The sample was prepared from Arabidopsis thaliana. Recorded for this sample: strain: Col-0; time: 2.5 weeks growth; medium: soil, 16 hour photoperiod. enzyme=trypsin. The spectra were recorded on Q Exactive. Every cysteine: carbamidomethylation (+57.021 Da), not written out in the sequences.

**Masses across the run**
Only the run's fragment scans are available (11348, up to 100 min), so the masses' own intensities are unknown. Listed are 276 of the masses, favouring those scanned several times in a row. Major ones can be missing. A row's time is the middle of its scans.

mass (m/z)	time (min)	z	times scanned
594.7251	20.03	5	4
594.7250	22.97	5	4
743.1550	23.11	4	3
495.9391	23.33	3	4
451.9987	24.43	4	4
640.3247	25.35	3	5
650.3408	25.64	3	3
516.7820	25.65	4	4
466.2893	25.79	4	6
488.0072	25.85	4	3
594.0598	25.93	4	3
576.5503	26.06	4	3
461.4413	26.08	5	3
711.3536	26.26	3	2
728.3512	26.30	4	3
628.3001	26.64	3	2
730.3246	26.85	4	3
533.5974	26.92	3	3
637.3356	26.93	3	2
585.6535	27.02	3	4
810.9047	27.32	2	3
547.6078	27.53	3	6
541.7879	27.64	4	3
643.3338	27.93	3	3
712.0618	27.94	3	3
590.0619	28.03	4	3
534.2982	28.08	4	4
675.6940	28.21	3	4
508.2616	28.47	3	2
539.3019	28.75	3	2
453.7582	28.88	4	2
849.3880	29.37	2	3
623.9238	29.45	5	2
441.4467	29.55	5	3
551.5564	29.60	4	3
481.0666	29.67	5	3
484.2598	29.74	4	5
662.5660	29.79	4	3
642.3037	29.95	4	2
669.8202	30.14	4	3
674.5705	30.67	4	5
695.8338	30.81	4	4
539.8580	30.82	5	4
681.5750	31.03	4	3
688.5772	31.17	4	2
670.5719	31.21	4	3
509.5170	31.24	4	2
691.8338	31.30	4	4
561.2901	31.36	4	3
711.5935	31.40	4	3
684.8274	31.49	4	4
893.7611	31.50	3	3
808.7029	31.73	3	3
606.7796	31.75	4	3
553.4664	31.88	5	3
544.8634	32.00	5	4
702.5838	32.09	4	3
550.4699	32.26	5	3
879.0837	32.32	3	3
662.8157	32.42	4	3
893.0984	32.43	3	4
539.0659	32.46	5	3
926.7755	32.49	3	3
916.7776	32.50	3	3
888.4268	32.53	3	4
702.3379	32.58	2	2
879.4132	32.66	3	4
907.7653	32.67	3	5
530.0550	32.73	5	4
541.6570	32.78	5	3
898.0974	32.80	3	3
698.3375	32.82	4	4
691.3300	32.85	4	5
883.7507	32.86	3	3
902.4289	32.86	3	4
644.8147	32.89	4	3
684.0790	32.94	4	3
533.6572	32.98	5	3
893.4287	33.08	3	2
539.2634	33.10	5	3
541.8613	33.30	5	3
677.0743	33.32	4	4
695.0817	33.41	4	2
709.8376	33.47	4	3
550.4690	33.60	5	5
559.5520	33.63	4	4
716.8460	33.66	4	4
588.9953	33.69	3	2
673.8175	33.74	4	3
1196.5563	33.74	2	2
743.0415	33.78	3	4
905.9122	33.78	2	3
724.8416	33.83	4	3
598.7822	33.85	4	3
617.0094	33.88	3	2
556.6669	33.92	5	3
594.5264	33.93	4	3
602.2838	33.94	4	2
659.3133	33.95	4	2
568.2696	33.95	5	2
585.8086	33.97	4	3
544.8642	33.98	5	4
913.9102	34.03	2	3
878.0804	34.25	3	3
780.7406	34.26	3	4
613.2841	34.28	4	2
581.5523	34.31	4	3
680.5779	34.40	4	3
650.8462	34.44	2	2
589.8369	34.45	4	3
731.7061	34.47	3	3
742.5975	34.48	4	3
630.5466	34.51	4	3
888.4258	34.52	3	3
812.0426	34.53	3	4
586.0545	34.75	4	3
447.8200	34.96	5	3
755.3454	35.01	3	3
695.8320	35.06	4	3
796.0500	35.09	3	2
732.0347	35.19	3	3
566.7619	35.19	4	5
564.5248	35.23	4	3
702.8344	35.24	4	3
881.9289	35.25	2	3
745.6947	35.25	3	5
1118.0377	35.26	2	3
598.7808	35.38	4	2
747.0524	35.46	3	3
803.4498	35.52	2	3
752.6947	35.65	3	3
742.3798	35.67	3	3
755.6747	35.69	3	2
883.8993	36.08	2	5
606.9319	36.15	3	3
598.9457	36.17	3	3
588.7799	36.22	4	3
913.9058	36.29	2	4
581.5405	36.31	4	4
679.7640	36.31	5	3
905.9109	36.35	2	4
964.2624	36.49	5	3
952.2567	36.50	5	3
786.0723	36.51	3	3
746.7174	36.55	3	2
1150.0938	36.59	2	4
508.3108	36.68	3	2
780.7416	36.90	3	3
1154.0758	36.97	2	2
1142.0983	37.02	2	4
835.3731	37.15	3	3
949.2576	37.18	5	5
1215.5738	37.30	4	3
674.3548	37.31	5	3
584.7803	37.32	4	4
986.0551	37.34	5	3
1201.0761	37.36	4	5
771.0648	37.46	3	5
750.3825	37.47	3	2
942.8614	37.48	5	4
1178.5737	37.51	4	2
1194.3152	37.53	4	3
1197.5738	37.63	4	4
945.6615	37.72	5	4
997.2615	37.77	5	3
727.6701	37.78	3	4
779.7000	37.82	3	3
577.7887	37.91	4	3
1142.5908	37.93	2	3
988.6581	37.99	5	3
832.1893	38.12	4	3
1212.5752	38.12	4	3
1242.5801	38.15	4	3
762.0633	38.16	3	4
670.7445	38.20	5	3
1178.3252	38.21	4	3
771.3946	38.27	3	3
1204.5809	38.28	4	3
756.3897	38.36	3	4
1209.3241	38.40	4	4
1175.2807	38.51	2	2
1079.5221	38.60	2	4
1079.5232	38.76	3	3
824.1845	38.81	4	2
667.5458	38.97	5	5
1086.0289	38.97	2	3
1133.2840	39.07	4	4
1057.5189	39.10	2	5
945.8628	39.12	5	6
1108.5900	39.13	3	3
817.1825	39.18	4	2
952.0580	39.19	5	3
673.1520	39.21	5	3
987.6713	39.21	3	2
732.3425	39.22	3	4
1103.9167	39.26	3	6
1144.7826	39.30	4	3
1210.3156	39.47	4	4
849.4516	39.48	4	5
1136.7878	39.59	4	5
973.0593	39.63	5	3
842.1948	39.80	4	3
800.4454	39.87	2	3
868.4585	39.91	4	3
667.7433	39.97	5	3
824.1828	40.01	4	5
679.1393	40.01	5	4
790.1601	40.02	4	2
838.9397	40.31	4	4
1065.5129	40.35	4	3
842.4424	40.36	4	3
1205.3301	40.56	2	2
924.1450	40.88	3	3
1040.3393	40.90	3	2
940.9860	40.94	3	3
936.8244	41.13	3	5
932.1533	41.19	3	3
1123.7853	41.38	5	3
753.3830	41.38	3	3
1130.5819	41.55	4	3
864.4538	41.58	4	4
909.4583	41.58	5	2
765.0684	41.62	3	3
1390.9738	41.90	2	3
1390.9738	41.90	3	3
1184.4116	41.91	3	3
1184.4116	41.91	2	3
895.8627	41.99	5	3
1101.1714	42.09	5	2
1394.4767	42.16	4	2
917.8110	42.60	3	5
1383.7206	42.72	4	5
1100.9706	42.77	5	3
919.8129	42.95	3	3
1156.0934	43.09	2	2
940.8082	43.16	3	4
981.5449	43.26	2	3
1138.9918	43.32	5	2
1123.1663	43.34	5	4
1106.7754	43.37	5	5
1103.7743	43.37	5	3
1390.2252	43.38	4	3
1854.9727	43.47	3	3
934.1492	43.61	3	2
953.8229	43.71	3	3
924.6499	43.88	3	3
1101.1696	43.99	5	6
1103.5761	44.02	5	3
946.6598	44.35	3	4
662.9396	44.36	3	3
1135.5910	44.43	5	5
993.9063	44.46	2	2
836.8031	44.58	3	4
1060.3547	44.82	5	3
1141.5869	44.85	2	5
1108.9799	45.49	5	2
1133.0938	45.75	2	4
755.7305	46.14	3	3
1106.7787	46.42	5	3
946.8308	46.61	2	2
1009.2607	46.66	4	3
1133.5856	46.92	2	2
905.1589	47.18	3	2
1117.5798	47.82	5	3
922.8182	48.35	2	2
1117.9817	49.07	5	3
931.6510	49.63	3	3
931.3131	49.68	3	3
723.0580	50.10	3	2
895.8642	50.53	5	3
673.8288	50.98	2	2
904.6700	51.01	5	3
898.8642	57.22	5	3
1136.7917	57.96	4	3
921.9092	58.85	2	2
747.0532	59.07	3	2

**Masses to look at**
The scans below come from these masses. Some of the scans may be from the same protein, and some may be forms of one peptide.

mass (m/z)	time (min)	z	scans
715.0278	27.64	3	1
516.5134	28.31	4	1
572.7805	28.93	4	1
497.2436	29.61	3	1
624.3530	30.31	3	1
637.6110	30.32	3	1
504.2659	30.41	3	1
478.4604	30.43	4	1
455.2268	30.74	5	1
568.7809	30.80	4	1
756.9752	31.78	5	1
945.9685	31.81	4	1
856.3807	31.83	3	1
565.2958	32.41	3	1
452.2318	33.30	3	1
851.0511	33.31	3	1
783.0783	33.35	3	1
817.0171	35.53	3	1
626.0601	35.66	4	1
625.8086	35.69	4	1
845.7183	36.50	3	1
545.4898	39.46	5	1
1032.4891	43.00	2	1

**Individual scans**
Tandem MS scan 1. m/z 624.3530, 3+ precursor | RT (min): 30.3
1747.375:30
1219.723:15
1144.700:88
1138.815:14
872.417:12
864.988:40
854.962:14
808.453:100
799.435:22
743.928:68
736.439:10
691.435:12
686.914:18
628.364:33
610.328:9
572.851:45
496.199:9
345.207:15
Ions assigned:
y5	691.435
y9	1144.700
y9^2	572.851
y12^2	743.928
y13^2	808.453
y14^2	864.988
y10-NH3^2	628.364
y13-H2O^2	799.435
Match: AAIEDVQPEKVKFQLR, 0.90

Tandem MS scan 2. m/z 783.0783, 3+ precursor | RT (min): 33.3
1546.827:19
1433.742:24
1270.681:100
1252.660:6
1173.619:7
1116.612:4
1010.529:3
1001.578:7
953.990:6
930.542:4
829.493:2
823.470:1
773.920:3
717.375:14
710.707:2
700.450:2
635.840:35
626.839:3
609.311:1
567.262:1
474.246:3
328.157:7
Ions assigned:
y6	700.450
y7	829.493
y8	930.542
y9	1001.578
y10	1116.612
y11	1173.619
y12	1270.681
y12^2	635.840
y13	1433.742
y13^2	717.375
y14	1546.827
y14^2	773.920
y17^2	953.990
y18^2	1010.529
y12-H2O	1252.660
y12-H2O^2	626.839
Match: AQQICTVLYPGDATENGKLLR, 0.99

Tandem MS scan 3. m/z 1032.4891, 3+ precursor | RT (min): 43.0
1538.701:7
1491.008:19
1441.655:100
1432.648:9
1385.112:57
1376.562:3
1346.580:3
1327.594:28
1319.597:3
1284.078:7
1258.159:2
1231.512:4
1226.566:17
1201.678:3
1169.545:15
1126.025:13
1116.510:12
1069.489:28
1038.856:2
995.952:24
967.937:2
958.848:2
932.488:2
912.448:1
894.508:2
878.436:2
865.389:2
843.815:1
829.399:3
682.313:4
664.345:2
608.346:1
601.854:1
Ions assigned:
y6	682.313
y7	829.399
y10	1116.510
y11	1231.512
y15^2	865.389
y18^2	995.952
y19^2	1069.489
y20^2	1126.025
y21^2	1169.545
y22^2	1226.566
y23^2	1284.078
y24^2	1327.594
y25^2	1385.112
y26^2	1441.655
y26-H2O^2	1432.648
Match: IVLDSDNSLFGGFNRLDDSAEFFTSDGR via the M+1 peak, 0.99

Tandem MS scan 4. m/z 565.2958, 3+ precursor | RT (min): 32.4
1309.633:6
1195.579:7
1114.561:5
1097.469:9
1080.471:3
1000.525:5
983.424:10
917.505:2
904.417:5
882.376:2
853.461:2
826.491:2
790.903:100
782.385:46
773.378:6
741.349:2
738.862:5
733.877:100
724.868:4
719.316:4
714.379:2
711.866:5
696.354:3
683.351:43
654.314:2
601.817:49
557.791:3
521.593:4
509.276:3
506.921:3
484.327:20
Ions assigned:
y4	484.327
y6	714.379
y8^2	509.276
y10^2	601.817
y11^2	683.351
y12^2	733.877
y13^2	790.903
b11	1309.633
b12^2	711.866
y6-H2O	696.354
y7-NH3	853.461
y8-NH3	1000.525
y9-NH3	1114.561
y9-NH3^2	557.791
y12-H2O^2	724.868
y13-NH3^2	782.385
Match: INTYANFRDDVLPR, 0.99

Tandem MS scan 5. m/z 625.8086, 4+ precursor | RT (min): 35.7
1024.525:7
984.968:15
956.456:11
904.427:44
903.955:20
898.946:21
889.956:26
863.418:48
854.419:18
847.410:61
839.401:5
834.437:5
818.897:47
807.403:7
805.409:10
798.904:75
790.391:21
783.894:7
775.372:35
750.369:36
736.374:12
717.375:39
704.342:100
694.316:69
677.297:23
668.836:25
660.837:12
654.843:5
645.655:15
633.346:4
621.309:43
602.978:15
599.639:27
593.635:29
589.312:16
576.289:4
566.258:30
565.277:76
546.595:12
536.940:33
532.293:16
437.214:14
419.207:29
Ions assigned:
y3	437.214
y4	566.258
y5	694.316
y6	807.403
y10^2	660.837
y11^2	717.375
y12^2	798.904
y13^2	863.418
y14^2	898.946
y14^3	599.639
y15^2	956.456
y16^2	984.968
b3	419.207
b4	532.293
b5	589.312
b6	704.342
b7	775.372
b8	904.427
b11^2	668.836
b12^2	750.369
b13^2	818.897
b14^2	847.410
b14^3	565.277
b15^2	903.955
b15^3	602.978
b16^3	645.655
y5-NH3	677.297
y12-NH3^2	790.391
y13-H2O^2	854.419
precursor-H2O^4	621.309
Match: RFDLGDAEYLRYHGLQEFDR, 0.99

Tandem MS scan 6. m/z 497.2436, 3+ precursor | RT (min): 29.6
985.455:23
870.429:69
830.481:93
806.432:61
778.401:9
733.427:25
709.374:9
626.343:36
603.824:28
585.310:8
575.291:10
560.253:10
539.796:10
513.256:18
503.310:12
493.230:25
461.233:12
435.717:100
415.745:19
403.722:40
Ions assigned:
y4	513.256
y5	626.343
y7	870.429
y7^2	435.717
y8	985.455
y8^2	493.230
y6-CH4SO	709.374
y7-CH4SO	806.432
y8-CH4SO^2	461.233
Match: IYDIDPM(+15.99)LNSHR, 0.90

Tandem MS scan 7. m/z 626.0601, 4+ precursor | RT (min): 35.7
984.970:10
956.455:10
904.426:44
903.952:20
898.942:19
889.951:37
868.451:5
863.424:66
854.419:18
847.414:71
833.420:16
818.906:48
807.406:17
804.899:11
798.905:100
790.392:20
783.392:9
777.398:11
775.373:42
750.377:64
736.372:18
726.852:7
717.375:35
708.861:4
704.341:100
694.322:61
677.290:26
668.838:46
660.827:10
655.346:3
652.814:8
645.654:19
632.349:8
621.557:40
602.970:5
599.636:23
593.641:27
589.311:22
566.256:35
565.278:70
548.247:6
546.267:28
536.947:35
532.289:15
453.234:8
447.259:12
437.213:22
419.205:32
Ions assigned:
y3	437.213
y4	566.256
y5	694.322
y6	807.406
y10^2	660.827
y11^2	717.375
y12^2	798.905
y13^2	863.424
y14^2	898.942
y14^3	599.636
y15^2	956.455
y16^2	984.970
b3	419.205
b4	532.289
b5	589.311
b6	704.341
b7	775.373
b8	904.426
b11^2	668.838
b12^2	750.377
b13^2	818.906
b13^3	546.267
b14^2	847.414
b14^3	565.278
b15^2	903.952
b15^3	602.970
b16^3	645.654
y4-H2O	548.247
y5-NH3	677.290
y11-NH3^2	708.861
y12-NH3^2	790.392
y13-H2O^2	854.419
y14-H2O^2	889.951
precursor-NH3^4	621.557
Match: RFDLGDAEYLRYHGLQEFDR via the M+1 peak, 0.99

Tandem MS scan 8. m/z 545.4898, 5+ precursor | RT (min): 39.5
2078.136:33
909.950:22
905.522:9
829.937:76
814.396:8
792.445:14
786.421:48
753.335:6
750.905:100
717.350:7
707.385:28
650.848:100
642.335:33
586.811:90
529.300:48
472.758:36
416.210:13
Ions assigned:
y6^2	416.210
y7^2	472.758
y8^2	529.300
y9^2	586.811
y10^2	650.848
y11^2	707.385
y12^2	750.905
y13^2	786.421
y14^2	829.937
y15^2	909.950
b6	792.445
b7	905.522
y6-NH3	814.396
y10-NH3^2	642.335
Match: LKQQFFLCSASLQDIISRFHER, 0.99

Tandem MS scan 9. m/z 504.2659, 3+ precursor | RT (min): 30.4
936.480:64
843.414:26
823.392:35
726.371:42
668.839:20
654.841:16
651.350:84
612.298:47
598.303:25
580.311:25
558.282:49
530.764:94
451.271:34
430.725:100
Ions assigned:
y3	451.271
y4	580.311
y5	651.350
y7	823.392
y8	936.480
b7^2	430.725
b9^2	530.764
b10^2	612.298
b11^2	668.839
b4-NH3	558.282
b7-NH3	843.414
Match: RRFDLGDAEYLR, 0.99

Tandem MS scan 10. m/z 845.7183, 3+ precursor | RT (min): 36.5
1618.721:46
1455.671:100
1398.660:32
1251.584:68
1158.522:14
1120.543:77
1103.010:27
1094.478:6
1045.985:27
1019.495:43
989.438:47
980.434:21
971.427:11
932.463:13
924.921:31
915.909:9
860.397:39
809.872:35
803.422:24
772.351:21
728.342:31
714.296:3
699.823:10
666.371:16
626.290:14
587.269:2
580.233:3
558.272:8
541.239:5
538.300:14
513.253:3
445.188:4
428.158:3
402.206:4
Ions assigned:
y4	538.300
y6	803.422
y7	932.463
y8	1019.495
y9	1120.543
y10	1251.584
y10^2	626.290
y11	1398.660
y11^2	699.823
y12	1455.671
y12^2	728.342
y13	1618.721
y13^2	809.872
y14^2	860.397
y15^2	924.921
y16^2	989.438
y17^2	1045.985
y18^2	1103.010
b4	445.188
b5	558.272
y15-H2O^2	915.909
y16-H2O^2	980.434
y18-NH3^2	1094.478
y19-NH3^2	1158.522
b4-NH3	428.158
b5-NH3	541.239
Match: AMQNLEETYGFMTSEHQYISR, 0.99

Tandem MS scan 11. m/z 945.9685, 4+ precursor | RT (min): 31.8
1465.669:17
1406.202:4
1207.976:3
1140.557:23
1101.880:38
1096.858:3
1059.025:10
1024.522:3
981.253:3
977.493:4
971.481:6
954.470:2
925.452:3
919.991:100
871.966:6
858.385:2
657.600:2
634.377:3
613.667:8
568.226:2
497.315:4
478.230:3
Ions assigned:
y4	497.315
y5	634.377
y15^2	919.991
y15^3	613.667
y16^2	977.493
y17^2	1059.025
y18^2	1140.557
y28^3	1101.880
b4	478.230
b8	858.385
b9	971.481
b9-NH3	954.470
internal-PPEED	568.226
Match: YSVQPPGEIPYNGVYYDPPEEDKYAFKHPRPK, 0.90

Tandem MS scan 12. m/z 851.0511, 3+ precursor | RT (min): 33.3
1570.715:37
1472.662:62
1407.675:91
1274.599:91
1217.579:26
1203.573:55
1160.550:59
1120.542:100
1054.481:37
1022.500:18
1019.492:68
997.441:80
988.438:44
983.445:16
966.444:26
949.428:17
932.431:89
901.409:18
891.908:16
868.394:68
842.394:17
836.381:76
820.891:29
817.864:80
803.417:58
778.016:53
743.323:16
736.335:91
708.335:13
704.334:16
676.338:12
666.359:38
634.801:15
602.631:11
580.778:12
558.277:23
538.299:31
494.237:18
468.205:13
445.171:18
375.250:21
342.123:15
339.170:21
Relative to scan 10, the neutral mass is about 16.00 Da heavier. Recurring here: that scan's b5, y4, y6, y8 and y9. Shifted by that mass, divided by the ion's charge: that scan's y12^2 to 736.335, y13^2 to 817.864, y14^2 to 868.394, y16^2 to 997.441.
Ions assigned:
y4	538.299
y5	666.359
y6	803.417
y8	1019.492
y9	1120.542
y12^2	736.335
y13^2	817.864
y14^2	868.394
y16^2	997.441
b5	558.277
y10-CH4SO	1203.573
y12-CH4SO	1407.675
y12-CH4SO^2	704.334
y16-H2O^2	988.438
Match: AMQNLEETYGFM(+15.99)TSEHQYISR, 0.90

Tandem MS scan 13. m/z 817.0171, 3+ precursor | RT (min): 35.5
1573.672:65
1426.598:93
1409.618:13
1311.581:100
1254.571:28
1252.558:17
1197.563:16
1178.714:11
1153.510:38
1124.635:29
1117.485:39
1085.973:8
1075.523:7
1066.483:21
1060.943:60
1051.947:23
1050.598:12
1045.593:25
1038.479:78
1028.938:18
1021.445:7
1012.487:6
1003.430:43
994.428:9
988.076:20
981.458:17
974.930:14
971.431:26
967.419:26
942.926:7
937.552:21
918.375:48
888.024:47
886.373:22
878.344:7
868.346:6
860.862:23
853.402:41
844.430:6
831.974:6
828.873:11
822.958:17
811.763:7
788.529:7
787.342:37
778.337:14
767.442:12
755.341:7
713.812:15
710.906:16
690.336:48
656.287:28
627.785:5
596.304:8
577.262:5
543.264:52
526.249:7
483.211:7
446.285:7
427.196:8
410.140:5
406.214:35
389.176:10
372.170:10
Ions assigned:
y4	406.214
y5	543.264
y6	690.336
y7	853.402
y8	981.458
y9	1038.479
y10	1153.510
y10^2	577.262
y11	1254.571
y11^2	627.785
y12	1311.581
y12^2	656.287
y13	1426.598
y13^2	713.812
y14	1573.672
y14^2	787.342
y15^2	860.862
y16^2	918.375
y17^2	974.930
y18^2	1003.430
y19^2	1060.943
y20^2	1117.485
y4-NH3	389.176
y9-NH3	1021.445
y14-H2O^2	778.337
y16-CH4SO^2	886.373
y18-CH4SO^2	971.431
y18-H2O^2	994.428
y19-CH4SO^2	1028.938
y19-H2O^2	1051.947
b6-H2O	596.304
internal-FHS	372.170
internal-DM(+15.99)F	410.140
Match: NTLDGLDM(+15.99)FDGTDGQYFHSGSR, 0.99

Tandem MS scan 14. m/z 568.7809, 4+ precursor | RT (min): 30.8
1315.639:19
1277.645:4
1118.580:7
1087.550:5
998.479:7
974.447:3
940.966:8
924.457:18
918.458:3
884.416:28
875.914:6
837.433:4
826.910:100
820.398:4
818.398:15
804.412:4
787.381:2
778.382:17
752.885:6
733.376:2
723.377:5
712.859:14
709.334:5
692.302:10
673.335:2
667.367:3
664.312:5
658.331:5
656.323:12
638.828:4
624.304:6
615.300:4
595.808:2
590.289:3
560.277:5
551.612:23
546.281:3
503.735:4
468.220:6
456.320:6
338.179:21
Ions assigned:
y2	338.179
y10^2	656.323
y11^2	712.859
y12^2	778.382
y13^2	826.910
y13^3	551.612
y14^2	884.416
y15^2	940.966
y16^2	998.479
y9-H2O^2	590.289
y13-NH3^2	818.398
y14-NH3^2	875.914
Match: IYDIDPMLNSHRNHLDYR, 0.90

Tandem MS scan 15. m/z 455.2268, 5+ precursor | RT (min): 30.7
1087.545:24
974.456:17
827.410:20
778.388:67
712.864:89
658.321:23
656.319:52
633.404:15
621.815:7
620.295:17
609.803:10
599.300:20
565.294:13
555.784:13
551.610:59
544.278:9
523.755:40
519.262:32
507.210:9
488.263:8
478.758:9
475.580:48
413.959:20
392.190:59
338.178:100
Same neutral mass as scan 14, in a different charge state and at about the same time. Shared peaks include that scan's y2, y10^2, y11^2, y12^2 and y13^3.
Ions assigned:
y2	338.178
y8^2	555.784
y9^2	599.300
y10^2	656.319
y11^2	712.864
y11^3	475.580
y12^2	778.388
y12^3	519.262
y13^3	551.610
b5	620.295
internal-YDID	507.210
Match: IYDIDPMLNSHRNHLDYR, 0.90

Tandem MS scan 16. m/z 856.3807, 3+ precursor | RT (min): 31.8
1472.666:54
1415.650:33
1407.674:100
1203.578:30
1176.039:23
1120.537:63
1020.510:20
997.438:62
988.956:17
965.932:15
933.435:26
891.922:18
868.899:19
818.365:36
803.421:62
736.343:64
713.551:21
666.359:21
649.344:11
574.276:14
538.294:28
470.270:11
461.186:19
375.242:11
Compared with scan 12, this peptide measures about 15.99 Da heavier. The peaks in common include scan 12's y4, y5, y6, y9, y12^2 and y16^2. Moved by the same mass: that scan's b5 to 574.276.
Ions assigned:
y3	375.242
y4	538.294
y5	666.359
y6	803.421
y9	1120.537
y12^2	736.343
y16^2	997.438
b4	461.186
b5	574.276
y5-NH3	649.344
y10-CH4SO	1203.578
y12-CH4SO	1407.674
Match: AM(+15.99)QNLEETYGFM(+15.99)TSEHQYISR, 0.90

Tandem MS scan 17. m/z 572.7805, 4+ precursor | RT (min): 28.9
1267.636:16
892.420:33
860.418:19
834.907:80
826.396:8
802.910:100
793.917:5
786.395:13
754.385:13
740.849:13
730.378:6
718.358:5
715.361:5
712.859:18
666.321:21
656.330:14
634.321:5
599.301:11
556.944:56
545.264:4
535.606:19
Compared with scan 15, this peptide measures about 16.00 Da heavier. The peaks in common include scan 15's y9^2, y10^2 and y11^2. Shifted by that mass, divided by the ion's charge: scan 15's y13^3 to 556.944.
Ions assigned:
y9^2	599.301
y10^2	656.330
y11^2	712.859
y13^2	834.907
y13^3	556.944
y14^2	892.420
y13-CH4SO^2	802.910
y13-NH3^2	826.396
y14-CH4SO^2	860.418
Match: IYDIDPM(+15.99)LNSHRNHLDYR, 0.90

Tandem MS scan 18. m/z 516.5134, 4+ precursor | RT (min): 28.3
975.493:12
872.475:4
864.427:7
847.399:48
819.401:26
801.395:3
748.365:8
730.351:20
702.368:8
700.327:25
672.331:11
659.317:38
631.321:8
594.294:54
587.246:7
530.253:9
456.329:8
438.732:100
Ions assigned:
y7^2	438.732
b5	587.246
b6	700.327
b7	847.399
b8	975.493
b10^2	594.294
a6	672.331
a7	819.401
internal-PRFEE	659.317
internal-PRFEEA	730.351
Match: EREDGLFKPDPRFEEAK, 0.90

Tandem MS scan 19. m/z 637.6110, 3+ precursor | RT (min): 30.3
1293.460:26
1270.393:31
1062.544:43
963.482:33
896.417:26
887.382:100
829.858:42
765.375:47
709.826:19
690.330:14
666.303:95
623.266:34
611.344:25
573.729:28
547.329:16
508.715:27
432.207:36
Ions assigned:
y3	432.207
y5	666.303
y6	765.375
y7	896.417
y13^2	829.858
y14^2	887.382
b9^2	573.729
b10^2	623.266
Match: HDDRPCSFMVYAPCR, 0.90

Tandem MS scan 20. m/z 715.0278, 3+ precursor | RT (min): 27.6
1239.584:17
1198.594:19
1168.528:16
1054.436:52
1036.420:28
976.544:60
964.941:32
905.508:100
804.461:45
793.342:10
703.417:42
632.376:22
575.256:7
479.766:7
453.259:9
Ions assigned:
y5	632.376
y6	703.417
y7	804.461
y8	905.508
y8^2	453.259
y9	976.544
b7	793.342
b10	1054.436
y9-H2O^2	479.766
b10-H2O	1036.420
b11-H2O^2	575.256
Match: KPSYDSDSSSLATTASEKLR, 0.90

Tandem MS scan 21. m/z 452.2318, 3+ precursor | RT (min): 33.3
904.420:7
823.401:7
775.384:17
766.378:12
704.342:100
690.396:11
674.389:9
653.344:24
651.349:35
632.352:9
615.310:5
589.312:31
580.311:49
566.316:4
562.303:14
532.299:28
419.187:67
Compared with scan 9, this peptide measures about 156.10 Da lighter. Shared peaks include scan 9's y4, y5 and y7.
Ions assigned:
y4	580.311
y5	651.349
y6	766.378
y7	823.401
b5	589.312
b6	704.342
b7	775.384
b8	904.420
y4-H2O	562.303
Match: RFDLGDAEYLR, 0.99

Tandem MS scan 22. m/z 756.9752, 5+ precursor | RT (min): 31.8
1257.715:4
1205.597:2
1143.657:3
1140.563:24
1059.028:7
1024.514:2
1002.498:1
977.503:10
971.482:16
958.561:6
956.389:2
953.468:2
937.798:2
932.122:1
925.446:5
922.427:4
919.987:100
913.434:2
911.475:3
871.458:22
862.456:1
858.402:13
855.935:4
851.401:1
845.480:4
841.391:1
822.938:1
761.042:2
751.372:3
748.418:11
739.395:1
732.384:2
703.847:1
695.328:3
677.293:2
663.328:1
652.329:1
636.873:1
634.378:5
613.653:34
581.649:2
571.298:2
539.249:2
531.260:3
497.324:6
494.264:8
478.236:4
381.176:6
The same neutral mass as scan 11, at another charge and at about the same time. Shared peaks include scan 11's b9, y4, y5, y15^2, y15^3, y16^2, y17^2 and y18^2.
Ions assigned:
y4	497.324
y5	634.378
y9	1143.657
y13^2	822.938
y14^2	871.458
y15^2	919.987
y15^3	613.653
y16^2	977.503
y17^2	1059.028
y18^2	1140.563
b4	478.236
b8	858.402
b9	971.482
y14-H2O^2	862.456
y15-NH3^2	911.475
b9-H2O	953.468
internal-PPGE	381.176
internal-PPGEI	494.264
internal-PYNGV	531.260
Match: YSVQPPGEIPYNGVYYDPPEEDKYAFKHPRPK, 0.90

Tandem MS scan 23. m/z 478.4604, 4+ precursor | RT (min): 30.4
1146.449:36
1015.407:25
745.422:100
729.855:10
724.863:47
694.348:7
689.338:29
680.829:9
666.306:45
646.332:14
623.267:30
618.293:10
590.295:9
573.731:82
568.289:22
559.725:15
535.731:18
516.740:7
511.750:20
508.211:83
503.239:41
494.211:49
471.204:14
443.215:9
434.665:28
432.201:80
Same neutral mass as scan 19, in a different charge state and at about the same time. Recurring here: that scan's b9^2, b10^2, y3 and y5.
Ions assigned:
y3	432.201
y4	503.239
y5	666.306
b7^2	434.665
b8	1015.407
b8^2	508.211
b9	1146.449
b9^2	573.731
b10^2	623.267
Match: HDDRPCSFMVYAPCR, 0.90

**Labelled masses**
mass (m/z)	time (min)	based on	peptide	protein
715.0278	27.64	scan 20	KPSYDSDSSSLATTASEKLR	SBE2.1
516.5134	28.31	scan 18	EREDGLFKPDPRFEEAK	PHS2
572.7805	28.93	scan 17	IYDIDPM(+15.99)LNSHRNHLDYR	SBE2.1
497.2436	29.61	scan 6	IYDIDPM(+15.99)LNSHR	SBE2.1
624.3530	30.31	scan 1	AAIEDVQPEKVKFQLR	OOP
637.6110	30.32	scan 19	HDDRPCSFMVYAPCR	SBE2.1
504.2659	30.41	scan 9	RRFDLGDAEYLR	SBE2.1
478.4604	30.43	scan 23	HDDRPCSFMVYAPCR	SBE2.1
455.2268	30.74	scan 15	IYDIDPMLNSHRNHLDYR	SBE2.1
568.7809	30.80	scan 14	IYDIDPMLNSHRNHLDYR	SBE2.1
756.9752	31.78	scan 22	YSVQPPGEIPYNGVYYDPPEEDKYAFKHPRPK	SBE2.1
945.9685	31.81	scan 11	YSVQPPGEIPYNGVYYDPPEEDKYAFKHPRPK	SBE2.1
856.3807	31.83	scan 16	AM(+15.99)QNLEETYGFM(+15.99)TSEHQYISR	SBE2.1
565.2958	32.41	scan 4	INTYANFRDDVLPR	SBE2.1
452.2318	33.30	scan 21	RFDLGDAEYLR	SBE2.1
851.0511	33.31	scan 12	AMQNLEETYGFM(+15.99)TSEHQYISR	SBE2.1
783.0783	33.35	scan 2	AQQICTVLYPGDATENGKLLR	PHS2
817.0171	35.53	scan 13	NTLDGLDM(+15.99)FDGTDGQYFHSGSR	SBE2.1
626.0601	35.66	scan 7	RFDLGDAEYLRYHGLQEFDR via the M+1 peak	SBE2.1
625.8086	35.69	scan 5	RFDLGDAEYLRYHGLQEFDR	SBE2.1
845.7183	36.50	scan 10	AMQNLEETYGFMTSEHQYISR	SBE2.1
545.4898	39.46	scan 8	LKQQFFLCSASLQDIISRFHER	PHS2
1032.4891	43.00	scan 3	IVLDSDNSLFGGFNRLDDSAEFFTSDGR via the M+1 peak	SBE2.1

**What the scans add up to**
- Scans 2, 8 and 18: 3 peptides of Alpha-glucan phosphorylase 2, cytosolic (PHS2, Q9SD76). These scans cover residues 277-319 and 731-747 of its 841 residues.
- Scans 3, 4, 5, 6, 7, 9, 10, 11, 12, 13, 14, 15, 16, 17, 19, 20, 21, 22 and 23: 12 peptides of 1,4-alpha-glucan-branching enzyme 2-1, chloroplastic/amyloplastic (SBE2.1, O23647). These scans cover residues 54-73, 160-177, 290-321, 342-355, 424-445, 704-745 and 787-829 of its 858 residues.